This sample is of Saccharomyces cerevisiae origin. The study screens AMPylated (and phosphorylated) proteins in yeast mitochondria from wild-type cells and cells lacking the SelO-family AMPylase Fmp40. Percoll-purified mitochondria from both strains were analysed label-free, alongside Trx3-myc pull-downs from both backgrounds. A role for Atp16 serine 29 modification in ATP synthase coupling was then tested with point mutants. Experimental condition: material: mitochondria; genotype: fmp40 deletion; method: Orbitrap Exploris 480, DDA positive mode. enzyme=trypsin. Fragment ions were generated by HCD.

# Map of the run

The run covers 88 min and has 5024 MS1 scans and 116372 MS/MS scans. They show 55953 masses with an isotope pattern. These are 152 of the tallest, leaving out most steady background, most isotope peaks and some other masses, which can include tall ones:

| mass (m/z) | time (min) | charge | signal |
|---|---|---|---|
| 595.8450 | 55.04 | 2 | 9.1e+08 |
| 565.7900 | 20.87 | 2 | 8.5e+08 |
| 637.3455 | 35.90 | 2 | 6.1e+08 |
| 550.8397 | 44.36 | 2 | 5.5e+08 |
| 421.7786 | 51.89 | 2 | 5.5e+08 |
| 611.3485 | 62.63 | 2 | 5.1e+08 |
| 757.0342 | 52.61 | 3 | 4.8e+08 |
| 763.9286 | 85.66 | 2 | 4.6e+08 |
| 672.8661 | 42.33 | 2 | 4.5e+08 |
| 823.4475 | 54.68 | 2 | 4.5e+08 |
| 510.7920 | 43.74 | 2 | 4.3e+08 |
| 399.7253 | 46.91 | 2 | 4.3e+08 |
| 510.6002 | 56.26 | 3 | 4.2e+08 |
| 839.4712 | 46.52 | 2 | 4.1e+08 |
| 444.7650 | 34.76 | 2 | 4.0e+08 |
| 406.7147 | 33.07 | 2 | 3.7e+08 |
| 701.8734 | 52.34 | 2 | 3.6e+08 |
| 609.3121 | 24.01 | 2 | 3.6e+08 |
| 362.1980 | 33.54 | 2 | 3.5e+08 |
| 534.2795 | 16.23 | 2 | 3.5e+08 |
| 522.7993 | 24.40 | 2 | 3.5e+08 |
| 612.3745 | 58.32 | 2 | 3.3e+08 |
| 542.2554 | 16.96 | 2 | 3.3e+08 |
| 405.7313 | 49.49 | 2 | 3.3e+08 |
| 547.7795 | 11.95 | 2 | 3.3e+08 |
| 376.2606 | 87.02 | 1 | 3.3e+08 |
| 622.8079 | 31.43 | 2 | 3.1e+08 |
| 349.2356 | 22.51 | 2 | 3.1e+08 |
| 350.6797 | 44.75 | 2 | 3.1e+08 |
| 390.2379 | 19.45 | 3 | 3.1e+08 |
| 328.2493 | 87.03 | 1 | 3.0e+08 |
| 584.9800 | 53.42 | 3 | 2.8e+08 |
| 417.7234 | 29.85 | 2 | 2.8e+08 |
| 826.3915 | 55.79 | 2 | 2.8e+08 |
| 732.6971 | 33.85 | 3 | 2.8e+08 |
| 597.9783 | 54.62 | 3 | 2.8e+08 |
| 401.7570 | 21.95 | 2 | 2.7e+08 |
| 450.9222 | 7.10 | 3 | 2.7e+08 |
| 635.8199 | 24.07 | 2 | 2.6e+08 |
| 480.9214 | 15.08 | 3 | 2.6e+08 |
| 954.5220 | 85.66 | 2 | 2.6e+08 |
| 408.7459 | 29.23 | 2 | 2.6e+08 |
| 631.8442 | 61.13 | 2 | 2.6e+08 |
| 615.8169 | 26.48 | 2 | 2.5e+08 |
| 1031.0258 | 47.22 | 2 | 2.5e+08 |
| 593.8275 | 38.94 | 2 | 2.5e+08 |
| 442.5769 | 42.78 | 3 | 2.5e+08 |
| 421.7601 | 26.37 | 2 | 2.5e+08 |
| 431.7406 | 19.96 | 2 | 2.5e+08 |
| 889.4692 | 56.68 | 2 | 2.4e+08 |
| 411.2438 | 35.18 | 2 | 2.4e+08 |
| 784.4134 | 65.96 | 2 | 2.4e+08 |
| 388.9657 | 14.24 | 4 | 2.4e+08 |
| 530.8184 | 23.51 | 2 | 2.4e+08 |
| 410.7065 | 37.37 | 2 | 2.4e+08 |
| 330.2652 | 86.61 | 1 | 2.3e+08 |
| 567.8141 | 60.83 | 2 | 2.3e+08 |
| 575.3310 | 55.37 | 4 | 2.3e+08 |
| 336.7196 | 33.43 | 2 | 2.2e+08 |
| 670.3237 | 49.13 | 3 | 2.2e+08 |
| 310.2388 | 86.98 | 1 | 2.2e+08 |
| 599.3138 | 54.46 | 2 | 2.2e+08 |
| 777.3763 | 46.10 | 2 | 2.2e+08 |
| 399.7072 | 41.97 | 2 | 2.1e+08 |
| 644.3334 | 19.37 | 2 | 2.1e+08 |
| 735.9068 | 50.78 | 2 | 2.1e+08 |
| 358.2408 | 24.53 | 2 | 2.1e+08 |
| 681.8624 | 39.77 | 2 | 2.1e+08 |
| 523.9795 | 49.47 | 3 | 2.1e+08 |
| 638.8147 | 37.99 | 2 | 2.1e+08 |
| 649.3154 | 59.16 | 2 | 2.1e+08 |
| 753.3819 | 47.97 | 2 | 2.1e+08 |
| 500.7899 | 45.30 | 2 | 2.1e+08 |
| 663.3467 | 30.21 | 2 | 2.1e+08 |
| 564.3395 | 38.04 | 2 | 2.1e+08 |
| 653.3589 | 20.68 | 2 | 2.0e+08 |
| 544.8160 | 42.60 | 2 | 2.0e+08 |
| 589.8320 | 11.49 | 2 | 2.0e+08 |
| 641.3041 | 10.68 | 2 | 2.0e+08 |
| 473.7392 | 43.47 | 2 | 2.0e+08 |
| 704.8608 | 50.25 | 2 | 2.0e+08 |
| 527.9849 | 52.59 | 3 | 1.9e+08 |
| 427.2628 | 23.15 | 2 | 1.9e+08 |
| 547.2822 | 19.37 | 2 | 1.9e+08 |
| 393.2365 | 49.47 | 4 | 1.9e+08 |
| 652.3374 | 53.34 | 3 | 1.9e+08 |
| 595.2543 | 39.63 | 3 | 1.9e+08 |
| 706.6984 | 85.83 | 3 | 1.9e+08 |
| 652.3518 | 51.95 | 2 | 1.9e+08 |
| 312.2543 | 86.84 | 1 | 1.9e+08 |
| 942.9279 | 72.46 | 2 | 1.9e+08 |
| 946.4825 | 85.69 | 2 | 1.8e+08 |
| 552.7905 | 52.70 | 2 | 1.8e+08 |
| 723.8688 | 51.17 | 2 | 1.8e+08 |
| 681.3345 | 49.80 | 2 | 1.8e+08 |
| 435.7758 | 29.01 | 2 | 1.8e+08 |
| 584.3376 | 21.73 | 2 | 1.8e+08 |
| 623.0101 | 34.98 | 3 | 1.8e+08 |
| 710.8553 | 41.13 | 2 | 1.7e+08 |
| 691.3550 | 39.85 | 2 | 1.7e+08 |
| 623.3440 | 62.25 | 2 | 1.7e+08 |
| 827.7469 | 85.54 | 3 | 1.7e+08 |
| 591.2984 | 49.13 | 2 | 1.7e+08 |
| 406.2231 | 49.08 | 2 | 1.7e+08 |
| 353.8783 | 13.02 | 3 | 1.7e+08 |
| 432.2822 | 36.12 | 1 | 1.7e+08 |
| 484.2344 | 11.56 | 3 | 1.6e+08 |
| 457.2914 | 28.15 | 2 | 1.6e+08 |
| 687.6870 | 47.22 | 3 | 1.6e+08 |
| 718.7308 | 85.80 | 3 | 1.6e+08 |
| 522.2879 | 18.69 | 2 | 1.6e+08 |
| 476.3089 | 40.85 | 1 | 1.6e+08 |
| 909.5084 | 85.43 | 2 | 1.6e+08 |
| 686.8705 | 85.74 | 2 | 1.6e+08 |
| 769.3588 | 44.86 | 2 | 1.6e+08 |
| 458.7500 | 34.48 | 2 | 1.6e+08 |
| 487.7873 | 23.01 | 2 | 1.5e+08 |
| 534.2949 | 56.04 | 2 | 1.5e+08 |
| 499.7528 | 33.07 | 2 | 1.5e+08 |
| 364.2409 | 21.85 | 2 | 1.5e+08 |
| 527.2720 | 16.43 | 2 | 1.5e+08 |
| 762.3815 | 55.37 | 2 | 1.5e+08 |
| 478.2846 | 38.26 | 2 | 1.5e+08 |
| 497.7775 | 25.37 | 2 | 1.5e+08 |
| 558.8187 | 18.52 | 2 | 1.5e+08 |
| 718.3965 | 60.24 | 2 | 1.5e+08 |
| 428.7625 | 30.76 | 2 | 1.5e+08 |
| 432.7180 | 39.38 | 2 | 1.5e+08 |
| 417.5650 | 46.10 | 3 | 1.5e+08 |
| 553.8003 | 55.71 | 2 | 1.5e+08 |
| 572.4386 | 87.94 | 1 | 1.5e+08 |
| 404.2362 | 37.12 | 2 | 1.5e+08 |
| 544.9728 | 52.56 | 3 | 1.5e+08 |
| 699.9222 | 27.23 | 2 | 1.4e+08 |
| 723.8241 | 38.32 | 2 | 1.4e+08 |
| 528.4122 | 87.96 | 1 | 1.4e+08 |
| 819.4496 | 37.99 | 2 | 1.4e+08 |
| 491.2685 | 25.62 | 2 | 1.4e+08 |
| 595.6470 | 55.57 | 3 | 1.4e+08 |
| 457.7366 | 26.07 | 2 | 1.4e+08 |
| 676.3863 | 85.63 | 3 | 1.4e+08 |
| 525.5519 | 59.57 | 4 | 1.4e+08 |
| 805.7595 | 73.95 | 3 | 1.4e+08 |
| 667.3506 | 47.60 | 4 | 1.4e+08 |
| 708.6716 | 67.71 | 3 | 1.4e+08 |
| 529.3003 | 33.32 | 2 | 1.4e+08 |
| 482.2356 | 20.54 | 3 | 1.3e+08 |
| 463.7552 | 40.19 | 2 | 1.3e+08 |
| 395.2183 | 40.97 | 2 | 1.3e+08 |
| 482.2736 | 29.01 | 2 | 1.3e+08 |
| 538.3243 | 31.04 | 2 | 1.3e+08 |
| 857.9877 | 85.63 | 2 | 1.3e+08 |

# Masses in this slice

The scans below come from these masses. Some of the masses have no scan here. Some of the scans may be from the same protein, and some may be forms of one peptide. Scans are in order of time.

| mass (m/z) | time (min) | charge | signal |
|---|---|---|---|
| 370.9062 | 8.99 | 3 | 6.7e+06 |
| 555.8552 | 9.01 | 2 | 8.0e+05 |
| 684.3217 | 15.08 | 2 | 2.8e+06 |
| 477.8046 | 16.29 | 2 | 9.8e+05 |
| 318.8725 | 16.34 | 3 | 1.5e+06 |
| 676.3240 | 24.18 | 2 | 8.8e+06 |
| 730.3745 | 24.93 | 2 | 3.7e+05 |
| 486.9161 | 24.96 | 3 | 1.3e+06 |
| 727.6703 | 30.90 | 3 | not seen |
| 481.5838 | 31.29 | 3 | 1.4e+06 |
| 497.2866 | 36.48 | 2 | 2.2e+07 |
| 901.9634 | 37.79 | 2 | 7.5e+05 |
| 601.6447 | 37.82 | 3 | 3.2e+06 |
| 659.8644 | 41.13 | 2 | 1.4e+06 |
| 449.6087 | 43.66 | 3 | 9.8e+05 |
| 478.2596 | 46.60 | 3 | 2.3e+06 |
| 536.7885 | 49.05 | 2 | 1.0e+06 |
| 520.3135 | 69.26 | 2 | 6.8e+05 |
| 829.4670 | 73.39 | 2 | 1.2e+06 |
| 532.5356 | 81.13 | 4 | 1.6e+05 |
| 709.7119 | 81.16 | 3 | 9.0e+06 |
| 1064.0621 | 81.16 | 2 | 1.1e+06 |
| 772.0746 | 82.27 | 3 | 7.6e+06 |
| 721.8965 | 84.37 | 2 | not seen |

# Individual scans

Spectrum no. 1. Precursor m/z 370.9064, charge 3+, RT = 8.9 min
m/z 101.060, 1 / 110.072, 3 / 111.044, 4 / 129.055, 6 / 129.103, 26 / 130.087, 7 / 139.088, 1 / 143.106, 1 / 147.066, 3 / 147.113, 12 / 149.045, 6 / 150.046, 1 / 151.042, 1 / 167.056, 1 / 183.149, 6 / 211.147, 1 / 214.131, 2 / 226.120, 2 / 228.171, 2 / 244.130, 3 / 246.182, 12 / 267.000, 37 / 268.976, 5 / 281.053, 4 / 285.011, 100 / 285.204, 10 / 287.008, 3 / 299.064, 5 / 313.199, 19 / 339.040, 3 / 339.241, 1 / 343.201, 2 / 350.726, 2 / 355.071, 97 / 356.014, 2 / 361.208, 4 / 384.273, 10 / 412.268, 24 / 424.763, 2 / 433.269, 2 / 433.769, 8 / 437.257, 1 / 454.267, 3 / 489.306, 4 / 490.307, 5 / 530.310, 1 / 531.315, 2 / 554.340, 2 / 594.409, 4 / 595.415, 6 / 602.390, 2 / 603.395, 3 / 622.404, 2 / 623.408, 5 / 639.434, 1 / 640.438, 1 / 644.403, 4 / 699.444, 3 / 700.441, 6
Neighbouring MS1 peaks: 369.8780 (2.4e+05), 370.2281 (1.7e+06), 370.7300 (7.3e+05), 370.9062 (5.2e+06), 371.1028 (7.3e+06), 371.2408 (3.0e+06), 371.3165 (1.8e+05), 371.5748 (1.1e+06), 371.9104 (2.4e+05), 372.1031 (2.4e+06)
Peak labels: 129.103 [y(1)-H2O] | 130.087 [y(1)-NH3] | 147.113 [y(1)] | 214.131 [b(2)] | 228.171 [y(2)-H2O] | 246.182 [y(2)] | 285.204 [a(3)] | 313.199 [b(3)] | 339.241 [PIK internal] | 343.201 [y(3)-H2O] | 361.208 [y(3)] | 384.273 [a(4)] | 412.268 [b(4)] | 433.269 [b(8)++] | 454.267 [PIKD internal] | 489.306 [y(4)] | 594.409 [a(6)] | 602.390 [y(5)] | 622.404 [b(6)] | 699.444 [y(6)]
Sequence: RGVVPIKDVK [99%]

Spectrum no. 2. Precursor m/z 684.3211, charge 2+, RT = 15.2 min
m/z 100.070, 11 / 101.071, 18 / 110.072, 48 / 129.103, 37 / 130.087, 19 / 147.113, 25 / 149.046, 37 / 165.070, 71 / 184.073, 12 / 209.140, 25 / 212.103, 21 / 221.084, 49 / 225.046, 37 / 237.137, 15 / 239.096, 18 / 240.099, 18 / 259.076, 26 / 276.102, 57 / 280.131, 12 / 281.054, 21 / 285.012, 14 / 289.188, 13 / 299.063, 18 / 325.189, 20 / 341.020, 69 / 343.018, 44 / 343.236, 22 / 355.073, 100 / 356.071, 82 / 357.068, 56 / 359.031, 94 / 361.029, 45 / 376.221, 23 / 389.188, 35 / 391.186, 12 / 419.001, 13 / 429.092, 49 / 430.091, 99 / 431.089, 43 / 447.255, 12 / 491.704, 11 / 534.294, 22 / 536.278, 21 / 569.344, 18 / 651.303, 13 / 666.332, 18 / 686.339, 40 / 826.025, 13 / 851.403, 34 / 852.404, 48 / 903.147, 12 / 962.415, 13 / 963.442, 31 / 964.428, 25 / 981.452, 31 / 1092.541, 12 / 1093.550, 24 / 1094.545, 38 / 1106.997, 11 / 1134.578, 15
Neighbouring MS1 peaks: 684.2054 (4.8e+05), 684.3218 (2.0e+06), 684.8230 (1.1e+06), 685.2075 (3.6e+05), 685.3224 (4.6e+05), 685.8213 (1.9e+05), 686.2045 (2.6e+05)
Peak labels: 101.071 [immonium Q] | 129.103 [y(1)-H2O] | 130.087 [y(1)-NH3] | 147.113 [y(1)] | 212.103 [b(2)-CH4SO] | 259.076 [b(2)-NH3] | 276.102 [b(2)] | 289.188 [y(3)] | 325.189 [b(3)-CH4SO] | 376.221 [y(4)] | 389.188 [b(3)] | 447.255 [y(5)] | 534.294 [y(6)] | 851.403 [y(9)] | 1092.541 [y(11)]
Sequence: M(ox)QLQGEMSASAAK [99%]

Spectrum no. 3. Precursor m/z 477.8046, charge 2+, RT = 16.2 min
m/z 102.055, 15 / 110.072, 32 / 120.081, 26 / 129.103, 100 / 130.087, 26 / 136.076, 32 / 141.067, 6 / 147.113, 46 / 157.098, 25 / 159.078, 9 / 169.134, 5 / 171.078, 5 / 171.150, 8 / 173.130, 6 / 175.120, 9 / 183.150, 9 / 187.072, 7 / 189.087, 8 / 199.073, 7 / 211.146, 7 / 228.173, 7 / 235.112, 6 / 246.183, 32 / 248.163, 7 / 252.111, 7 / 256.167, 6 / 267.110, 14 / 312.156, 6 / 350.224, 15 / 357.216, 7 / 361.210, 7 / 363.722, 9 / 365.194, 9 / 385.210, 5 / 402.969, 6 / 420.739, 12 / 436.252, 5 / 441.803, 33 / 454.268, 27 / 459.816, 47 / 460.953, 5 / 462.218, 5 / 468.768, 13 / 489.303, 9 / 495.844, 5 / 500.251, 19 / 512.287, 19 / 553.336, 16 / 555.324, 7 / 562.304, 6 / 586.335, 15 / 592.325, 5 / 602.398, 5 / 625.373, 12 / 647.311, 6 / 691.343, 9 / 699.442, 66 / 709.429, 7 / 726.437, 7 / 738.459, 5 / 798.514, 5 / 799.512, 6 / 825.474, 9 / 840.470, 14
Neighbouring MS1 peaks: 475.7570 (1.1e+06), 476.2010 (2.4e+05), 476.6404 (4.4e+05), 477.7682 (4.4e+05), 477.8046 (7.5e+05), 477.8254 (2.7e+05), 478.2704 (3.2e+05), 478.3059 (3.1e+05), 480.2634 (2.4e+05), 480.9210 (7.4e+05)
Compared with scan 1, this peptide measures about 156.10 Da lighter. The peaks in common include that scan's y(1), y(2), y(3), y(4), y(5) and y(6). Moved by the same mass: scan 1's b(3) to 157.098 (b(2) here), b(4) to 256.167 (b(3) here).
Peak labels: 129.103 [a(2)] | 130.087 [y(1)-NH3] | 147.113 [y(1)] | 157.098 [b(2)] | 228.173 [a(3)] | 246.183 [y(2)] | 256.167 [b(3)] | 350.224 [y(6)++] | 357.216 [IKD internal] | 361.210 [y(3)] | 454.268 [PIKD internal] | 489.303 [y(4)] | 553.336 [PIKDV internal] | 602.398 [y(5)] | 699.442 [y(6)] | 709.429 [b(7)] | 798.514 [y(7)]
Sequence: GVVPIKDVK [99%]

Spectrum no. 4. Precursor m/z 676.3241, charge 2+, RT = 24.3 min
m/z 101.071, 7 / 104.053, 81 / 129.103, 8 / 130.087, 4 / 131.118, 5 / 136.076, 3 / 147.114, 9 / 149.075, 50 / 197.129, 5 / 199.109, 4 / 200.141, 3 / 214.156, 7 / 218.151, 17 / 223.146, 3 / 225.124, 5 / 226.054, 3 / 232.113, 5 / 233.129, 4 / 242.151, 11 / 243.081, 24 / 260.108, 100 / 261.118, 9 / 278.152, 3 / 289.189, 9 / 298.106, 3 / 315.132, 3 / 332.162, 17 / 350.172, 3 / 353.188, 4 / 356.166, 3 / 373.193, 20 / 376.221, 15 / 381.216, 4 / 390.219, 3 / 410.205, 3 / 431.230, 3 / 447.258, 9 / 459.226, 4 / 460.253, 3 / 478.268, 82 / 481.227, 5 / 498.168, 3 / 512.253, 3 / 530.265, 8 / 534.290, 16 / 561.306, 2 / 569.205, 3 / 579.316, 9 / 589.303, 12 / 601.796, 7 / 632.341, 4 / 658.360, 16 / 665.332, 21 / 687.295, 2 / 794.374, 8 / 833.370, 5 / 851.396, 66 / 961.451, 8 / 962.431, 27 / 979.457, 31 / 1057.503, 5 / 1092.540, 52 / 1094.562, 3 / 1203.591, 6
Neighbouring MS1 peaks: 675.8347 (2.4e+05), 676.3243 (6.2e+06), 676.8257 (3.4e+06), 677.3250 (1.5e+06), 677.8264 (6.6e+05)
Against scan 2, the neutral mass is about 15.99 Da lighter. Recurring here: scan 2's y(1), y(3), y(4), y(5), y(6), y(9) and y(11). Shifted by that mass: that scan's b(2) to 260.108, b(3) to 373.193.
Peak labels: 101.071 [immonium Q] | 104.053 [immonium M] | 129.103 [y(1)-H2O] | 130.087 [y(1)-NH3] | 147.114 [y(1)] | 200.141 [y(2)-H2O] | 214.156 [QL-CO internal] | 218.151 [y(2)] | 232.113 [a(2)] | 242.151 [QL internal] | 243.081 [b(2)-NH3] | 260.108 [b(2)] | 289.189 [y(3)] | 315.132 [QGE internal] | 356.166 [b(3)-NH3] | 373.193 [b(3)] | 376.221 [y(4)] | 447.258 [y(5)] | 481.227 [y(10)-H2O++] | 534.290 [y(6)] | 601.796 [y(12)-H2O++] | 665.332 [y(7)] | 794.374 [y(8)] | 851.396 [y(9)] | 961.451 [y(10)-H2O] | 962.431 [y(10)-NH3] | 979.457 [y(10)] | 1092.540 [y(11)]
Sequence: MQLQGEMSASAAK [99%]

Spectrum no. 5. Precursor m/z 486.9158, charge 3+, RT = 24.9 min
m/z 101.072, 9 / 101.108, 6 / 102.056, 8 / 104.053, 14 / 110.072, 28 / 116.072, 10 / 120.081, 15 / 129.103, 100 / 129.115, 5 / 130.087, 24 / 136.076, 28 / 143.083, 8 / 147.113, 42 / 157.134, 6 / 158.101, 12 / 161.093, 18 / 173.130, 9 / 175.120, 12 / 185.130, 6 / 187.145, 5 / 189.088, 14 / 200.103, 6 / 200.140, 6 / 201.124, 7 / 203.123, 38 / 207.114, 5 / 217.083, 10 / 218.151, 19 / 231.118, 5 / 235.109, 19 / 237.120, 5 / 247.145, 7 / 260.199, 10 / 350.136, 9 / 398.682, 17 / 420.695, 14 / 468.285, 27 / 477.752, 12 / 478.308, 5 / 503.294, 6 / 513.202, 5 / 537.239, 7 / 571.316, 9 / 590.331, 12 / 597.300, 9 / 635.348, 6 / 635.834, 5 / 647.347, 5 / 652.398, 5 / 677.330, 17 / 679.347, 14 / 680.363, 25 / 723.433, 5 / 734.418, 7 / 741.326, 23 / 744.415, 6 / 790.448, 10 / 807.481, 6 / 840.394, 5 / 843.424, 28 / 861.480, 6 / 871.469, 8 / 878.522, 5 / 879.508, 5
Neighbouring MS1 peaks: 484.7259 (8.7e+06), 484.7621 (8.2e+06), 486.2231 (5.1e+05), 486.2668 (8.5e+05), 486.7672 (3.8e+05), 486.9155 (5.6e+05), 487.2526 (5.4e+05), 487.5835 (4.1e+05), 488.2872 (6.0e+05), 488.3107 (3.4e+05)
Peak labels: 101.072 [immonium Q] | 101.108 [immonium K] | 102.056 [immonium E] | 104.053 [immonium M] | 110.072 [immonium H] | 129.103 [y(1)-H2O] | 130.087 [y(1)-NH3] | 147.113 [y(1)] | 161.093 [a(2)] | 189.088 [b(2)] | 260.199 [y(2)] | 503.294 [y(4)-NH3] | 571.316 [y(10)++] | 635.348 [y(5)] | 635.834 [y(11)++] | 647.347 [y(12)-CH4SO++] | 679.347 [y(12)++] | 734.418 [y(6)] | 807.481 [y(7)-CH4SO] | 871.469 [y(7)]
Sequence: TSEAQAHVDIM(ox)LK [99%]

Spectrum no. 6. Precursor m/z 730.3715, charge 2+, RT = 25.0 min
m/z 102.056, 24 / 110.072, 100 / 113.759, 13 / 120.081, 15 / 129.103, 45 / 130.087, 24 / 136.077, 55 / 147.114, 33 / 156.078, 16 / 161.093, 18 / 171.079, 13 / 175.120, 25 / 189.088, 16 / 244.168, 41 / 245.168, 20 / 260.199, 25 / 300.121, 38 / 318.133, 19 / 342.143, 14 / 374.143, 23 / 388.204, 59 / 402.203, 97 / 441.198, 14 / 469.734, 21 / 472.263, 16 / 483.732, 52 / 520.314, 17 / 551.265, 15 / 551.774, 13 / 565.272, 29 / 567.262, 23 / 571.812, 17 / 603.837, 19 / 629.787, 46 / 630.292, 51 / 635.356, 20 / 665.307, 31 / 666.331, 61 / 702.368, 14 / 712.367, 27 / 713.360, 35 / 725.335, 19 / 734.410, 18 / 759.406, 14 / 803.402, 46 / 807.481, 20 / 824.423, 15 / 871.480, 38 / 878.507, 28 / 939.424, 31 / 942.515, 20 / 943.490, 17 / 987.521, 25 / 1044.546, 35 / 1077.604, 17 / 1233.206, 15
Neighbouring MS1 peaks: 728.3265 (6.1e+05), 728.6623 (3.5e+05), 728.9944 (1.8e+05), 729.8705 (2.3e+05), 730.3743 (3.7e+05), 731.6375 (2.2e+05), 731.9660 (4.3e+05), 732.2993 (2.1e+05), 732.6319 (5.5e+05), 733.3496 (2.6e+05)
Peak labels: 102.056 [immonium E] | 110.072 [immonium H] | 129.103 [y(1)-H2O] | 130.087 [y(1)-NH3] | 147.114 [y(1)] | 161.093 [a(2)] | 171.079 [b(2)-H2O] | 189.088 [b(2)] | 260.199 [y(2)] | 300.121 [b(3)-H2O] | 318.133 [b(3)] | 520.314 [y(4)] | 635.356 [y(5)] | 725.335 [b(7)] | 734.410 [y(6)] | 807.481 [y(7)-CH4SO] | 871.480 [y(7)] | 939.424 [b(9)] | 942.515 [y(8)]
Sequence: TSEAQAHVDIM(ox)LK isolated at M+1 [99%]

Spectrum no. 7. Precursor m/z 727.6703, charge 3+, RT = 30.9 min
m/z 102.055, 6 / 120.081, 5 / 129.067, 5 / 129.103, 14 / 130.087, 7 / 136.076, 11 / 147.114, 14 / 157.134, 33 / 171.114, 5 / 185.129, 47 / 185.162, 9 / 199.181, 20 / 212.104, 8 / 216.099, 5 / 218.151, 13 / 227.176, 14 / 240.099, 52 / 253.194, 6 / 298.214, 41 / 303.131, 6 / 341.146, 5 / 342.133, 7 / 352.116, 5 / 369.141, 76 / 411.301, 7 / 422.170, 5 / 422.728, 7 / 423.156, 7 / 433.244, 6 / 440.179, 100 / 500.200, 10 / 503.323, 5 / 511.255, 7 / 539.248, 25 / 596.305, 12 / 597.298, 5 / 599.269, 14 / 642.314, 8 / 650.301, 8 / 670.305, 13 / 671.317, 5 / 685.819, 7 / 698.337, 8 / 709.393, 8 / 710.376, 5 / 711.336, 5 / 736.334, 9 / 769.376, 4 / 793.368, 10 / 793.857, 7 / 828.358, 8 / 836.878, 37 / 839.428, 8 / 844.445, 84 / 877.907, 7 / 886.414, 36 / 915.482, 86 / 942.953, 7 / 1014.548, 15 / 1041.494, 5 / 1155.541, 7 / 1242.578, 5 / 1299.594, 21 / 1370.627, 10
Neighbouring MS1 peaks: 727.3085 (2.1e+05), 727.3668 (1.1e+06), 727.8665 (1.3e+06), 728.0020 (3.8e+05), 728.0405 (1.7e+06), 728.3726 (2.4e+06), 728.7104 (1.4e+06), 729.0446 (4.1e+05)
Peak labels: 102.055 [a(1)] | 129.103 [y(1)-H2O] | 130.087 [y(1)-NH3] | 136.076 [immonium Y] | 147.114 [y(1)] | 642.314 [y(11)++]
Sequence: EDVDLYYTGEM(ox)SHHEVLK [60%] or something else [40%]
Another precursor seems to contribute: ALLIVSNTAGSNSDKDYSQAK, 3+, precursor 728.04. Ions: 185.129 [b(2)] | 218.151 [y(2)] | 298.214 [b(3)] | 433.244 [y(4)] | 596.305 [y(5)] | 839.428 [y(7)] | 1370.627 [y(13)]

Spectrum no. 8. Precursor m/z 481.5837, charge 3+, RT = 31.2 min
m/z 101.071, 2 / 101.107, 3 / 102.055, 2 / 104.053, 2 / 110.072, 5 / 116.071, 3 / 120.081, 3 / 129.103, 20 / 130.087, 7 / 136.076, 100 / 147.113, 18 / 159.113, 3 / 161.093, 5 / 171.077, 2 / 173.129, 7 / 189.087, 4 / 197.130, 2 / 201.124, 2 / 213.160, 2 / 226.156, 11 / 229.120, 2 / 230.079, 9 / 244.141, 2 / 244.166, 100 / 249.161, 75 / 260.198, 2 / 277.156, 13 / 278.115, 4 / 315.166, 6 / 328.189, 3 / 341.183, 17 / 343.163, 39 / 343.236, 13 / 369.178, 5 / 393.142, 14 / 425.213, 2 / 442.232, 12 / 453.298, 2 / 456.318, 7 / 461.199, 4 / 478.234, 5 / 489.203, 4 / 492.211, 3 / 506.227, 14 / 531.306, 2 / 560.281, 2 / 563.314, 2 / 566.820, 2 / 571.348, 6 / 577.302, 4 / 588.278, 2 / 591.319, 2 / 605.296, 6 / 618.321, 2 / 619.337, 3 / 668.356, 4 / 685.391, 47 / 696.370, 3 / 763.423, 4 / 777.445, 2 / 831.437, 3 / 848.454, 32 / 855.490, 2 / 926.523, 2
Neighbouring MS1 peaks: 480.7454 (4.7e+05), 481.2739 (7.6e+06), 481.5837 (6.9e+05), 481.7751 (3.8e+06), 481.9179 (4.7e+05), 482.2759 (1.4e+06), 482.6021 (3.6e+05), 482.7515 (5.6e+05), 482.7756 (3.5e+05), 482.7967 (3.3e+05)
Against scan 5, this peptide measures about 16.00 Da lighter. Recurring here: scan 5's b(2), y(1) and y(2). Shifted by that mass, divided by the ion's charge: scan 5's y(5) to 619.337, y(7) to 855.490, y(10)++ to 563.314.
Peak labels: 101.071 [immonium Q] | 101.107 [immonium K] | 102.055 [immonium E] | 104.053 [immonium M] | 110.072 [immonium H] | 129.103 [y(1)-H2O] | 130.087 [y(1)-NH3] | 147.113 [y(1)] | 161.093 [a(2)] | 171.077 [b(2)-H2O] | 189.087 [b(2)] | 260.198 [y(2)] | 461.199 [b(9)-H2O++] | 563.314 [y(10)++] | 619.337 [y(5)] | 855.490 [y(7)] | 926.523 [y(8)]
Sequence: TSEAQAHVDIMLK [90%]

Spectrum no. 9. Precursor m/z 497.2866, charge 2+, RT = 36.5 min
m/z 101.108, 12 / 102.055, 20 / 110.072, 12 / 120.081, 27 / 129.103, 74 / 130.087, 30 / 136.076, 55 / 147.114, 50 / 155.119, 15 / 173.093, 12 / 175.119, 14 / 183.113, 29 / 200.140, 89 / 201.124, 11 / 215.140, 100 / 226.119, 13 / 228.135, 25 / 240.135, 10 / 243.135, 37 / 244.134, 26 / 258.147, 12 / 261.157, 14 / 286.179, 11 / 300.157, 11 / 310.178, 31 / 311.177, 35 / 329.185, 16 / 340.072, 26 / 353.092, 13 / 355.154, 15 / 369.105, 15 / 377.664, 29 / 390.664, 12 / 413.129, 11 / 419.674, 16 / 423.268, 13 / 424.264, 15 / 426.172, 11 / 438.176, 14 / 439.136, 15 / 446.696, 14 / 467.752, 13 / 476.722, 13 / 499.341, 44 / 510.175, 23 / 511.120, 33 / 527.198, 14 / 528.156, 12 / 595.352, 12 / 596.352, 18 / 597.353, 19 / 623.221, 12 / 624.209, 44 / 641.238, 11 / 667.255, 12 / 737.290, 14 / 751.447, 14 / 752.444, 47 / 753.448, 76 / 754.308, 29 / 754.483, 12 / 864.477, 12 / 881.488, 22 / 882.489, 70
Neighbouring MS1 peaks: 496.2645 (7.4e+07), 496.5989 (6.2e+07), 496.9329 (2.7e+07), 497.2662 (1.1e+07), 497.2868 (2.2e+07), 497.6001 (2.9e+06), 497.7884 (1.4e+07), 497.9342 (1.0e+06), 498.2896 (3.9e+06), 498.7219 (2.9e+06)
Peak labels: 101.108 [immonium K] | 102.055 [immonium E] | 129.103 [y(1)-H2O] | 130.087 [y(1)-NH3] | 136.076 [immonium Y] | 147.114 [y(1)] | 215.140 [a(2)] | 240.135 [GVT-H2O internal] | 243.135 [b(2)] | 258.147 [GVT internal] | 286.179 [TAL internal] | 300.157 [b(3)] | 310.178 [y(2)] | 329.185 [GVTA internal] | 423.268 [y(3)] | 595.352 [y(5)] | 751.447 [y(7)]
Sequence: IEGVTALYK [99%]

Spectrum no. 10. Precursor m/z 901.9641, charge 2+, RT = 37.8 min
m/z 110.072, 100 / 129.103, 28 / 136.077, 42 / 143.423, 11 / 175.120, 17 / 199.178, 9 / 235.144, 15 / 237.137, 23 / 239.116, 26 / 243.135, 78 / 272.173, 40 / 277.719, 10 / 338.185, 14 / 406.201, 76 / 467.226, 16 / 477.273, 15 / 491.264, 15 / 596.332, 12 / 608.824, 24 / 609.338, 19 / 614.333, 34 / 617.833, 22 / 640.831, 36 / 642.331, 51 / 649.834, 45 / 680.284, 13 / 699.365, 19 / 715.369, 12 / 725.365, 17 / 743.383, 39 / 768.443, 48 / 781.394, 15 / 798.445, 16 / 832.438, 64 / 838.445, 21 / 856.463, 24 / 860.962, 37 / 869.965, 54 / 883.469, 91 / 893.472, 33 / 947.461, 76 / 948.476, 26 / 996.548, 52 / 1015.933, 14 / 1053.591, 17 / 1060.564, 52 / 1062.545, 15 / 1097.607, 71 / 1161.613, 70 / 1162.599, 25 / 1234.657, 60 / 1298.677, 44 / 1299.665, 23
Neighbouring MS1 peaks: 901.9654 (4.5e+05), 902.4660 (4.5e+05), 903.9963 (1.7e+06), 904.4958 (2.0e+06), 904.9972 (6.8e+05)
Peak labels: 110.072 [immonium H] | 136.077 [immonium Y] | 175.120 [y(1)] | 237.137 [VH internal] | 239.116 [HT internal] | 243.135 [b(2)] | 272.173 [y(2)] | 338.185 [VHT internal] | 406.201 [b(3)] | 467.226 [HTLN(deam) internal] | 614.333 [a(5)] | 617.833 [y(12)-CH4SO++] | 640.831 [y(12)-H2O++] | 642.331 [b(5)] | 649.834 [y(12)++] | 699.365 [y(13)++] | 725.365 [b(6)-H2O] | 743.383 [b(6)] | 768.443 [y(8)-CH4SO] | 832.438 [y(8)] | 838.445 [b(7)-H2O] | 856.463 [b(7)] | 869.965 [precursor-CH4SO++] | 883.469 [y(9)-CH4SO] | 947.461 [y(9)] | 996.548 [y(10)-CH4SO] | 1060.564 [y(10)] | 1097.607 [y(11)-CH4SO] | 1161.613 [y(11)] | 1234.657 [y(12)-CH4SO] | 1298.677 [y(12)]
Sequence: LEYVHTLN(deam)GTAM(ox)AIPR [98%]

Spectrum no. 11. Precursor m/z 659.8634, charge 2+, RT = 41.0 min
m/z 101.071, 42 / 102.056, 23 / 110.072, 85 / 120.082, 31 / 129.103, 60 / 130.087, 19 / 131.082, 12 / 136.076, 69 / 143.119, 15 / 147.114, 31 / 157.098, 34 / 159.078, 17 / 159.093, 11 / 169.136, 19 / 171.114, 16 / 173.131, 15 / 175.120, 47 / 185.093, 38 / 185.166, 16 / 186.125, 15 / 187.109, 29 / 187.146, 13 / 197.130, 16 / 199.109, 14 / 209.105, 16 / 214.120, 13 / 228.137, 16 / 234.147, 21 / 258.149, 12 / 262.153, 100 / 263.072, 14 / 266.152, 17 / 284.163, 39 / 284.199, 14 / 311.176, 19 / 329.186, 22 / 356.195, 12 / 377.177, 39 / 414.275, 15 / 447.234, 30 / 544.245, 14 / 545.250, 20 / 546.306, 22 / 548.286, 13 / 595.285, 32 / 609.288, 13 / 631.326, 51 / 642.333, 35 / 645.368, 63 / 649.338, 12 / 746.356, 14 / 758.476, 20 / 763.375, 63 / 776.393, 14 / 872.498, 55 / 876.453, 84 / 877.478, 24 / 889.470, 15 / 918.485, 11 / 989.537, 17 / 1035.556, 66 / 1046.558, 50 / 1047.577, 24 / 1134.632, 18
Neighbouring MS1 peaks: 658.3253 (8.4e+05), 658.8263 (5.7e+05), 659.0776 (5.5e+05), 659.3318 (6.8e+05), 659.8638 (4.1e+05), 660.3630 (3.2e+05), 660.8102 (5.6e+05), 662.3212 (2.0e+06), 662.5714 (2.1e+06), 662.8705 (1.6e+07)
Peak labels: 136.076 [immonium Y] | 157.098 [a(2)] | 175.120 [y(1)] | 185.093 [b(2)] | 262.153 [y(2)] | 266.152 [b(3)-H2O] | 284.163 [b(3)] | 447.234 [y(4)] | 544.245 [b(5)-NH3] | 546.306 [y(5)] | 645.368 [y(6)] | 872.498 [b(8)] | 1035.556 [y(9)] | 1134.632 [y(10)]
Sequence: SPVYNIVVANSR [99%]

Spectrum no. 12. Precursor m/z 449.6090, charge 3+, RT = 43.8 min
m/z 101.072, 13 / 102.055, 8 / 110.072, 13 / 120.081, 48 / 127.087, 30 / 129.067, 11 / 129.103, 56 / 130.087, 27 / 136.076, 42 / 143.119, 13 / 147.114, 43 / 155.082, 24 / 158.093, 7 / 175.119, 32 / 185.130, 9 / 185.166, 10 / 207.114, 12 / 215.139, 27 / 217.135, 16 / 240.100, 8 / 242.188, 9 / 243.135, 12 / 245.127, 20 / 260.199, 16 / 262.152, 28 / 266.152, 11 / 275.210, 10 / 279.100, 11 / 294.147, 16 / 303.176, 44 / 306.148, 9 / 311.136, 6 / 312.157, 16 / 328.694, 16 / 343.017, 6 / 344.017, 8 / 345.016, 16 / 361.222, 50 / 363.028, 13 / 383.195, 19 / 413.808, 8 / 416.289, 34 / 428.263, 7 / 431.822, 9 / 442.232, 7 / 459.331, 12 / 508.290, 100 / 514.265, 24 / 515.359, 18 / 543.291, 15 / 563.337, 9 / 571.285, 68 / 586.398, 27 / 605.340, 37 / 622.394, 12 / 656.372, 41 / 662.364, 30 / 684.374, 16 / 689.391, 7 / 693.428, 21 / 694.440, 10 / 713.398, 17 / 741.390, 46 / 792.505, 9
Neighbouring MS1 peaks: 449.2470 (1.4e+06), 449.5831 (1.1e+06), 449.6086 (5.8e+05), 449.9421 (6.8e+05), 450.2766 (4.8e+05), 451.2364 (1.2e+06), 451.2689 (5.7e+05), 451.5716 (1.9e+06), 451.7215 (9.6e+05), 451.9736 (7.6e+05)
Peak labels: 101.072 [immonium Q] | 102.055 [immonium E] | 129.103 [y(1)-H2O] | 130.087 [y(1)-NH3] | 136.076 [immonium Y] | 147.114 [y(1)] | 215.139 [a(2)] | 243.135 [b(2)] | 275.210 [y(2)] | 442.232 [b(4)] | 459.331 [y(4)] | 622.394 [y(5)] | 693.428 [y(6)] | 792.505 [y(7)]
Sequence: LEQALVAYALKK [99%]
Another precursor seems to contribute: ERLDGLGPFVSR, 3+, precursor 449.25. Ions: 175.119 [y(1)] | 262.152 [y(2)] | 361.222 [y(3)] | 508.290 [y(4)] | 514.265 [b(4)] | 571.285 [b(5)] | 605.340 [y(5)] | 662.364 [y(6)] | 684.374 [b(6)] | 741.390 [b(7)]

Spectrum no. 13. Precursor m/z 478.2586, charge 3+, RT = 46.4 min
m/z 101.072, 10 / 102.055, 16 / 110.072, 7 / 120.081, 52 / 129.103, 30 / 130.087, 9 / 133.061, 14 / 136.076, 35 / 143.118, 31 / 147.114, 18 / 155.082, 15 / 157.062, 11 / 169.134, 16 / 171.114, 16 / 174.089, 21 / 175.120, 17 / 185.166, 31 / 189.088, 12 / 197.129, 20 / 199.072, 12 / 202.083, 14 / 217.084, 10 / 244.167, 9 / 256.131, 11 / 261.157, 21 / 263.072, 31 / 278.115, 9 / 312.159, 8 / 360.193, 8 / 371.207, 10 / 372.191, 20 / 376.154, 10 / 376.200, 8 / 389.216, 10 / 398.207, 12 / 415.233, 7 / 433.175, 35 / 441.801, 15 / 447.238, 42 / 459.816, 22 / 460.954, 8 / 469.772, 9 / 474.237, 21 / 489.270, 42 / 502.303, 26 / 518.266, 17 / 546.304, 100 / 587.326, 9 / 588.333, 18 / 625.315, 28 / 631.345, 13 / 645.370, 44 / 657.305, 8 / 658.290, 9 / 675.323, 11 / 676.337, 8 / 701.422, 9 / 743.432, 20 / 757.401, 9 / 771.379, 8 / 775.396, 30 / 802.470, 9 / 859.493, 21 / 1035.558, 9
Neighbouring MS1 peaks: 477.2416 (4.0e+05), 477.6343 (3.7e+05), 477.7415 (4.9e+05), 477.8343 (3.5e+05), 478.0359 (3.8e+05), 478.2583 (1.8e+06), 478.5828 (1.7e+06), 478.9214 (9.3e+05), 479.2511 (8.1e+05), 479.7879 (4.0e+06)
Relative to scan 11, this peptide measures about 114.04 Da heavier. Shared peaks include scan 11's y(1), y(4), y(5), y(6) and y(9). Moved by the same mass: scan 11's b(3) to 398.207 (b(4) here), y(2) to 376.200 (y(3) here).
Peak labels: 136.076 [immonium Y] | 174.089 [a(2)] | 175.120 [y(1)] | 202.083 [b(2)] | 360.193 [PVY internal] | 372.191 [VANS internal] | 376.200 [y(3)] | 398.207 [b(4)] | 447.238 [y(4)] | 474.237 [PVYN internal] | 546.304 [y(5)] | 587.326 [PVYNI internal] | 645.370 [y(6)] | 657.305 [b(6)-H2O] | 658.290 [b(6)-NH3] | 675.323 [b(6)] | 771.379 [b(7)-NH3] | 1035.558 [y(9)]
Sequence: NSPVYNIVVANSR [99%]

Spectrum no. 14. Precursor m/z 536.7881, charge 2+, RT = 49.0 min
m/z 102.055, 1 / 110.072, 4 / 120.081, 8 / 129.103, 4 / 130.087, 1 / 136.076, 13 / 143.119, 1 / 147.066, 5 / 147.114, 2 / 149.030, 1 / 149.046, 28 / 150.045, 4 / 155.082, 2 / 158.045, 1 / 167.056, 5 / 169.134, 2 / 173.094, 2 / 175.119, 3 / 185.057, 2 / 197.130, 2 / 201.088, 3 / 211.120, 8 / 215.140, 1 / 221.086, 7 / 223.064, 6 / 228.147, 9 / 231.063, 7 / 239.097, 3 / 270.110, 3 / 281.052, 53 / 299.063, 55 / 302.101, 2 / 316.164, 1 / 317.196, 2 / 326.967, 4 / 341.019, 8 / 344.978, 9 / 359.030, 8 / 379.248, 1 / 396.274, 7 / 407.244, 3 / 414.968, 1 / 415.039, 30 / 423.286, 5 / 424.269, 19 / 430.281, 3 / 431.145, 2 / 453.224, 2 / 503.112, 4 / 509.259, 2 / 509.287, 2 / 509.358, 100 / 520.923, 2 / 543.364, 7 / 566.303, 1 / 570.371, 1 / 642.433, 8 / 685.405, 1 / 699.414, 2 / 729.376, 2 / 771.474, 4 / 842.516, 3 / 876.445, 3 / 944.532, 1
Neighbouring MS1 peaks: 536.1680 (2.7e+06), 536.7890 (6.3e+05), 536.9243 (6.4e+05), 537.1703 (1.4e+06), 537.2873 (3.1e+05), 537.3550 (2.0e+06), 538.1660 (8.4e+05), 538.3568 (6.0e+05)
Peak labels: 102.055 [immonium E] | 175.119 [y(1)] | 228.147 [y(2)-H2O] | 231.063 [b(2)] | 302.101 [b(3)] | 317.196 [y(3)] | 430.281 [y(4)] | 431.145 [b(4)] | 543.364 [y(5)] | 642.433 [y(6)] | 771.474 [y(7)] | 842.516 [y(8)]
Sequence: N(deam)DAEVLLAAR [90%]

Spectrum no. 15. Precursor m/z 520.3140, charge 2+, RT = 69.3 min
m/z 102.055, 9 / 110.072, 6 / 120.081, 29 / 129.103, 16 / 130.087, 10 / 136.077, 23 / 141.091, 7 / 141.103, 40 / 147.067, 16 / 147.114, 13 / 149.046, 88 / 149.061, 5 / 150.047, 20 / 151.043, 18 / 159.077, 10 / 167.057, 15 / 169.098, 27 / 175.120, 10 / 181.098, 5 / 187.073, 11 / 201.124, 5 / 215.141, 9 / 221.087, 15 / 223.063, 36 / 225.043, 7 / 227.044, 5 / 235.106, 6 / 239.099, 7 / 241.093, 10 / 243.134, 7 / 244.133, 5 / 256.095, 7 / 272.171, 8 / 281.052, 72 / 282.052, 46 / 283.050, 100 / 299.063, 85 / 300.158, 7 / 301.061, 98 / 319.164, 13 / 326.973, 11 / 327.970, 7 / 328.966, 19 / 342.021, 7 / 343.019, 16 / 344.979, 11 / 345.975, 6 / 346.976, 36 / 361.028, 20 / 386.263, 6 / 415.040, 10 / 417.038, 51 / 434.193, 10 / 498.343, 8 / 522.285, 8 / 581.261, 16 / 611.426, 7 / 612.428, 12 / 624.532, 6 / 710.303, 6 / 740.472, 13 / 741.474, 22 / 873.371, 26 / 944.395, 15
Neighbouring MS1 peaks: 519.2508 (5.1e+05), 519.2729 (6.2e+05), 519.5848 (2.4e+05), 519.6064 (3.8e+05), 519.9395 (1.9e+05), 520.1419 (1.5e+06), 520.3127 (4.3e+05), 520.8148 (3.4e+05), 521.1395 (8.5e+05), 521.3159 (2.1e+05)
Peak labels: 102.055 [immonium E] | 159.077 [a(2)] | 175.120 [y(1)] | 187.073 [b(2)] | 272.171 [y(2)] | 300.158 [b(3)] | 498.343 [y(4)] | 611.426 [y(5)] | 740.472 [y(6)]
Sequence: DAIELLIPR [90%]

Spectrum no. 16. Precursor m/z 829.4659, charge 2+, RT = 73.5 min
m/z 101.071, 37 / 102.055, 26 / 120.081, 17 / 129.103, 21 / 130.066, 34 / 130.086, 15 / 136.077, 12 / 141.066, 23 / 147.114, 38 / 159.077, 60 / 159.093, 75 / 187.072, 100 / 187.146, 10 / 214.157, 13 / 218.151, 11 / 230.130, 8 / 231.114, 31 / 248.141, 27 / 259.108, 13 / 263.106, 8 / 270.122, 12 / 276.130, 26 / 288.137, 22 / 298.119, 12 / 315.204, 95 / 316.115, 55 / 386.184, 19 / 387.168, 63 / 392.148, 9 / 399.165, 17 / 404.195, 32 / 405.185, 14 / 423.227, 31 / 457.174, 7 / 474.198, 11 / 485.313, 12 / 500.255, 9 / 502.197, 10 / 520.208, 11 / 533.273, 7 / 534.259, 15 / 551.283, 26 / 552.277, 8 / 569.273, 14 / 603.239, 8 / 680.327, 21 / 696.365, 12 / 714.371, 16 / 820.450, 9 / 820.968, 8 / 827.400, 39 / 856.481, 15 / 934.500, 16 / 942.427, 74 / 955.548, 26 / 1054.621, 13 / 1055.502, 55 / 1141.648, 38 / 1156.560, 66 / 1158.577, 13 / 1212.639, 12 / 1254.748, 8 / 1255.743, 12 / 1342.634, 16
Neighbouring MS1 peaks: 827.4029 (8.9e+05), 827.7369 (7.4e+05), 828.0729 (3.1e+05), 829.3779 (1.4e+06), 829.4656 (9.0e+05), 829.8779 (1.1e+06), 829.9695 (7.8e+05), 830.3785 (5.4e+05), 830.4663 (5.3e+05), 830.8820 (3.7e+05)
Peak labels: 101.071 [a(1)] | 102.055 [immonium E] | 120.081 [immonium F] | 129.103 [y(1)-H2O] | 130.086 [y(1)-NH3] | 147.114 [y(1)] | 218.151 [y(2)] | 248.141 [a(2)] | 259.108 [b(2)-NH3] | 315.204 [y(3)] | 386.184 [b(3)-H2O] | 387.168 [b(3)-NH3] | 404.195 [b(3)] | 485.313 [y(5)] | 500.255 [b(4)-NH3] | 856.481 [y(8)] | 955.548 [y(9)] | 1054.621 [y(10)] | 1141.648 [y(11)] | 1212.639 [b(11)-H2O] | 1254.748 [y(12)] | 1255.743 [y(12) 13C]
Sequence: QFQISVVEELGIPAK [99%]
Another precursor seems to contribute: GEEWTIDFEQFEK, 2+, precursor 829.38. Ions: 187.072 [b(2)] | 316.115 [b(3)] | 423.227 [y(3)] | 502.197 [b(4)] | 551.283 [y(4)] | 603.239 [b(5)] | 680.327 [y(5)] | 827.400 [y(6)] | 942.427 [y(7)] | 1156.560 [y(9)] | 1342.634 [y(10)]

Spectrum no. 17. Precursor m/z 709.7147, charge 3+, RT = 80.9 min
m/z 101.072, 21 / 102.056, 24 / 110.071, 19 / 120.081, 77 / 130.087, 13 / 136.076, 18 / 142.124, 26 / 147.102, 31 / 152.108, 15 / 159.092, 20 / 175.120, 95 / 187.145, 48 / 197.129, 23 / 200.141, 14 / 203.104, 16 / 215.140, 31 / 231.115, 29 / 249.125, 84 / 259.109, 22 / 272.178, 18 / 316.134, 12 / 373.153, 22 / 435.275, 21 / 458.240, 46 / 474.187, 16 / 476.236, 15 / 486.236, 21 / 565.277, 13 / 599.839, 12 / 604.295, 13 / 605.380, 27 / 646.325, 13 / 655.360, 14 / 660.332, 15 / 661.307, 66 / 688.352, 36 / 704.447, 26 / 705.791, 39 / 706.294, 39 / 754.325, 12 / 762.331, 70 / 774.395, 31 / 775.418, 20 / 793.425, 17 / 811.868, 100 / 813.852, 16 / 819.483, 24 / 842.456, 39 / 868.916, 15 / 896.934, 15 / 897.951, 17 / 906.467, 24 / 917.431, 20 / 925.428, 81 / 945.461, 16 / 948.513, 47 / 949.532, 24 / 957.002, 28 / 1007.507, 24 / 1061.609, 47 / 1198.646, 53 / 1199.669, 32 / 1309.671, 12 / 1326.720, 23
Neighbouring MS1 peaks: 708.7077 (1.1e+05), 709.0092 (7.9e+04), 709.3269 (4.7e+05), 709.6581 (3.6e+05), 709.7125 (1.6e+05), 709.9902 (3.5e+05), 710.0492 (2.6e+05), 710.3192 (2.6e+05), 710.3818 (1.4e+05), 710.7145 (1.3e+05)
Peak labels: 101.072 [immonium Q] | 102.056 [immonium E] | 110.071 [immonium H] | 120.081 [immonium F] | 175.120 [y(1)] | 187.145 [a(2)] | 197.129 [b(2)-H2O] | 215.140 [b(2)] | 435.275 [y(3)] | 474.187 [TEDQ internal] | 599.839 [y(10)++] | 605.380 [y(5)] | 646.325 [b(11)-NH3++] | 655.360 [y(11)-NH3++] | 704.447 [y(6)] | 775.418 [y(13)-H2O++] | 819.483 [y(7)] | 897.951 [y(15)-NH3++] | 906.467 [y(15)++] | 948.513 [y(8)] | 957.002 [y(16)++] | 1007.507 [y(17)++] | 1061.609 [y(9)] | 1198.646 [y(10)] | 1309.671 [y(11)-NH3] | 1326.720 [y(11)]
Sequence: LTTEDQIQHLEDVAVFLR [99%]

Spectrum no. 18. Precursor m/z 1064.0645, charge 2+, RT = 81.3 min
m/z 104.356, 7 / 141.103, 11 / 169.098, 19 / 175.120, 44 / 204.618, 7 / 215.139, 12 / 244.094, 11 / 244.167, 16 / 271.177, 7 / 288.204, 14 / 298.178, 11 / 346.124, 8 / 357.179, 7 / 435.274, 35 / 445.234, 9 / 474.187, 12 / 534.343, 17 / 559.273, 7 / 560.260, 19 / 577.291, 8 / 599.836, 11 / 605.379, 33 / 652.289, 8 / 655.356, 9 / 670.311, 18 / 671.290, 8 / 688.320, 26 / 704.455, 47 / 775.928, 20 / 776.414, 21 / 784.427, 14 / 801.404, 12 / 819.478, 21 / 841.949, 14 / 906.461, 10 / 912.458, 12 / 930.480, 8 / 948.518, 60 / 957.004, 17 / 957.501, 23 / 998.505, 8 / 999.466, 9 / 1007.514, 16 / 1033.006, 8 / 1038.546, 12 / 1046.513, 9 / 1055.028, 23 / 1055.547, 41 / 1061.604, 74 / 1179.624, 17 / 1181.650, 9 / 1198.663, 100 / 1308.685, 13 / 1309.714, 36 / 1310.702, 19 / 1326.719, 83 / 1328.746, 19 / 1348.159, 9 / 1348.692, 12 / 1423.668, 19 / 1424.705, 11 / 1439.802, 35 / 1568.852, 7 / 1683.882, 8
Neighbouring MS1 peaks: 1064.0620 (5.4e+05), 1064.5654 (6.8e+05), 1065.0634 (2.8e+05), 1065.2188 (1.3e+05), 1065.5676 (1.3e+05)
Same neutral mass as scan 17, in a different charge state and at about the same time. The peaks in common include scan 17's y(8), y(9), y(10), y(10)++, y(11), y(15)++, y(16)++ and y(17)++.
Peak labels: 175.120 [y(1)] | 215.139 [b(2)] | 244.094 [DQ internal] | 271.177 [y(2)-NH3] | 288.204 [y(2)] | 298.178 [b(3)-H2O] | 346.124 [TED internal] | 357.179 [DQI internal] | 435.274 [y(3)] | 445.234 [b(4)] | 474.187 [TEDQ internal] | 534.343 [y(4)] | 560.260 [b(5)] | 599.836 [y(10)++] | 605.379 [y(5)] | 655.356 [y(11)-NH3++] | 670.311 [b(6)-H2O] | 671.290 [b(6)-NH3] | 688.320 [b(6)] | 704.455 [y(6)] | 775.928 [y(13)-NH3++] | 784.427 [y(13)++] | 801.404 [b(7)] | 819.478 [y(7)] | 841.949 [y(14)++] | 906.461 [y(15)++] | 948.518 [y(8)] | 957.004 [y(16)++] | 957.501 [y(16)++ 13C] | 998.505 [y(17)-H2O++] | 1007.514 [y(17)++] | 1055.547 [precursor-NH3++] | 1061.604 [y(9)] | 1179.624 [b(10)] | 1181.650 [y(10)-NH3] | 1198.663 [y(10)] | 1309.714 [y(11)-NH3] | 1326.719 [y(11)] | 1423.668 [b(12)] | 1439.802 [y(12)]
Sequence: LTTEDQIQHLEDVAVFLR [99%]

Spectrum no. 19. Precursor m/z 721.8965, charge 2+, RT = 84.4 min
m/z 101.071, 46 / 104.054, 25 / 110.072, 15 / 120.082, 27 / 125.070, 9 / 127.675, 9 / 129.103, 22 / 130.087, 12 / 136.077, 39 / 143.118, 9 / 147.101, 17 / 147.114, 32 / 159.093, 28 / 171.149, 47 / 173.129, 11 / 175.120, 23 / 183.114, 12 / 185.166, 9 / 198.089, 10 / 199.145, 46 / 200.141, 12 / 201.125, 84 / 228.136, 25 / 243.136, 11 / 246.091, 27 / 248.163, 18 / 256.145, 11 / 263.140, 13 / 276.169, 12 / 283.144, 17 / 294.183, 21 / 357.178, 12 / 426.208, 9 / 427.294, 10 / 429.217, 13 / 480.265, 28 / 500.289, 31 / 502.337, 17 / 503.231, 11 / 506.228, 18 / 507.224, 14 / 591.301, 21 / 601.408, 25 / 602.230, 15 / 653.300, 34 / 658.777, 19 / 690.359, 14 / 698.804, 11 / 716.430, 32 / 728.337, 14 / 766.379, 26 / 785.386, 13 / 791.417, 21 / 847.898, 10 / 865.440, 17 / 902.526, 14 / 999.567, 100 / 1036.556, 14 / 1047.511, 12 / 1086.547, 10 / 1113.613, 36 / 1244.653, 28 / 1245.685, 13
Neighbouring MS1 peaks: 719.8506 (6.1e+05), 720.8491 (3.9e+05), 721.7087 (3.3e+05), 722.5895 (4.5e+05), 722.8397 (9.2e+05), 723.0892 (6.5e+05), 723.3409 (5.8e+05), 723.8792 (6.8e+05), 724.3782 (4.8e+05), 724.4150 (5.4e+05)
Peak labels: 104.054 [immonium M] | 159.093 [immonium W] | 171.149 [a(2)] | 175.120 [y(1)] | 199.145 [b(2)] | 276.169 [y(2)] | 427.294 [VILT internal] | 500.289 [y(8)++] | 502.337 [y(4)] | 601.408 [y(5)] | 716.430 [y(6)] | 902.526 [y(7)] | 999.567 [y(8)] | 1113.613 [y(9)] | 1244.653 [y(10)]
Sequence: VVMNPWDVILTR [99%]

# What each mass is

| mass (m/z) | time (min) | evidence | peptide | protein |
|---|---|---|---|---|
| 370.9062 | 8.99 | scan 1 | RGVVPIKDVK | MRPS16 |
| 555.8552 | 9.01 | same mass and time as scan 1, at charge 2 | RGVVPIKDVK | MRPS16 |
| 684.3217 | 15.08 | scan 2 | M(ox)QLQGEMSASAAK | OAC1 |
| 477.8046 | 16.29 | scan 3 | GVVPIKDVK | MRPS16 |
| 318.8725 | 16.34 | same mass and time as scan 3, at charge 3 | GVVPIKDVK | MRPS16 |
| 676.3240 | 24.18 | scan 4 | MQLQGEMSASAAK | OAC1 |
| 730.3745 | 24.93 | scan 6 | TSEAQAHVDIM(ox)LK isolated at M+1 | DIA4 |
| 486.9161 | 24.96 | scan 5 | TSEAQAHVDIM(ox)LK | DIA4 |
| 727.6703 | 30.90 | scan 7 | EDVDLYYTGEM(ox)SHHEVLK (uncertain) | NIF3, if the peptide is right |
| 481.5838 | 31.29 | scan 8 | TSEAQAHVDIMLK | DIA4 |
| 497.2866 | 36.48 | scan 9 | IEGVTALYK | OAC1 |
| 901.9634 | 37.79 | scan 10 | LEYVHTLN(deam)GTAM(ox)AIPR | DIA4 |
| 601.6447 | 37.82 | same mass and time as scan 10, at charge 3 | LEYVHTLN(deam)GTAM(ox)AIPR | DIA4 |
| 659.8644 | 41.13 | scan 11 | SPVYNIVVANSR | MRPS16 |
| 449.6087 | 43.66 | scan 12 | LEQALVAYALKK | DIA4 |
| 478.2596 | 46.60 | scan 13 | NSPVYNIVVANSR | MRPS16 |
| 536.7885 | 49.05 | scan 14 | N(deam)DAEVLLAAR | MZM1 |
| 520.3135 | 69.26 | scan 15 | DAIELLIPR | YMR087W |
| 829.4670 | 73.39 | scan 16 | QFQISVVEELGIPAK | DIA4 |
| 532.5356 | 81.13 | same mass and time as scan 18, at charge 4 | LTTEDQIQHLEDVAVFLR | MZM1 |
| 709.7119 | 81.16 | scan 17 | LTTEDQIQHLEDVAVFLR | MZM1 |
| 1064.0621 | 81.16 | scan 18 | LTTEDQIQHLEDVAVFLR | MZM1 |
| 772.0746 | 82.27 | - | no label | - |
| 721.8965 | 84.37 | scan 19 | VVMNPWDVILTR | OAC1 |

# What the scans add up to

- Scans 1, 3, 11 and 13: 4 peptides of Small ribosomal subunit protein bS16m (MRPS16, Q02608). These scans cover residues 17-29 and 57-66 of its 121 residues.
- Scans 2, 4, 9 and 19: 3 peptides of Mitochondrial oxaloacetate transport protein (OAC1, P32332). These scans cover residues 50-62, 245-256 and 278-286 of its 324 residues.
- Scans 5, 6, 8, 10, 12 and 16: 4 peptides of Serine--tRNA ligase, mitochondrial (DIA4, P38705). These scans cover residues 152-164, 191-202, 326-340 and 398-413 of its 446 residues.
- Scans 14, 17 and 18: 2 peptides of Mitochondrial zinc maintenance protein 1, mitochondrial (MZM1, Q03429). These scans cover residues 24-33 and 48-65 of its 123 residues.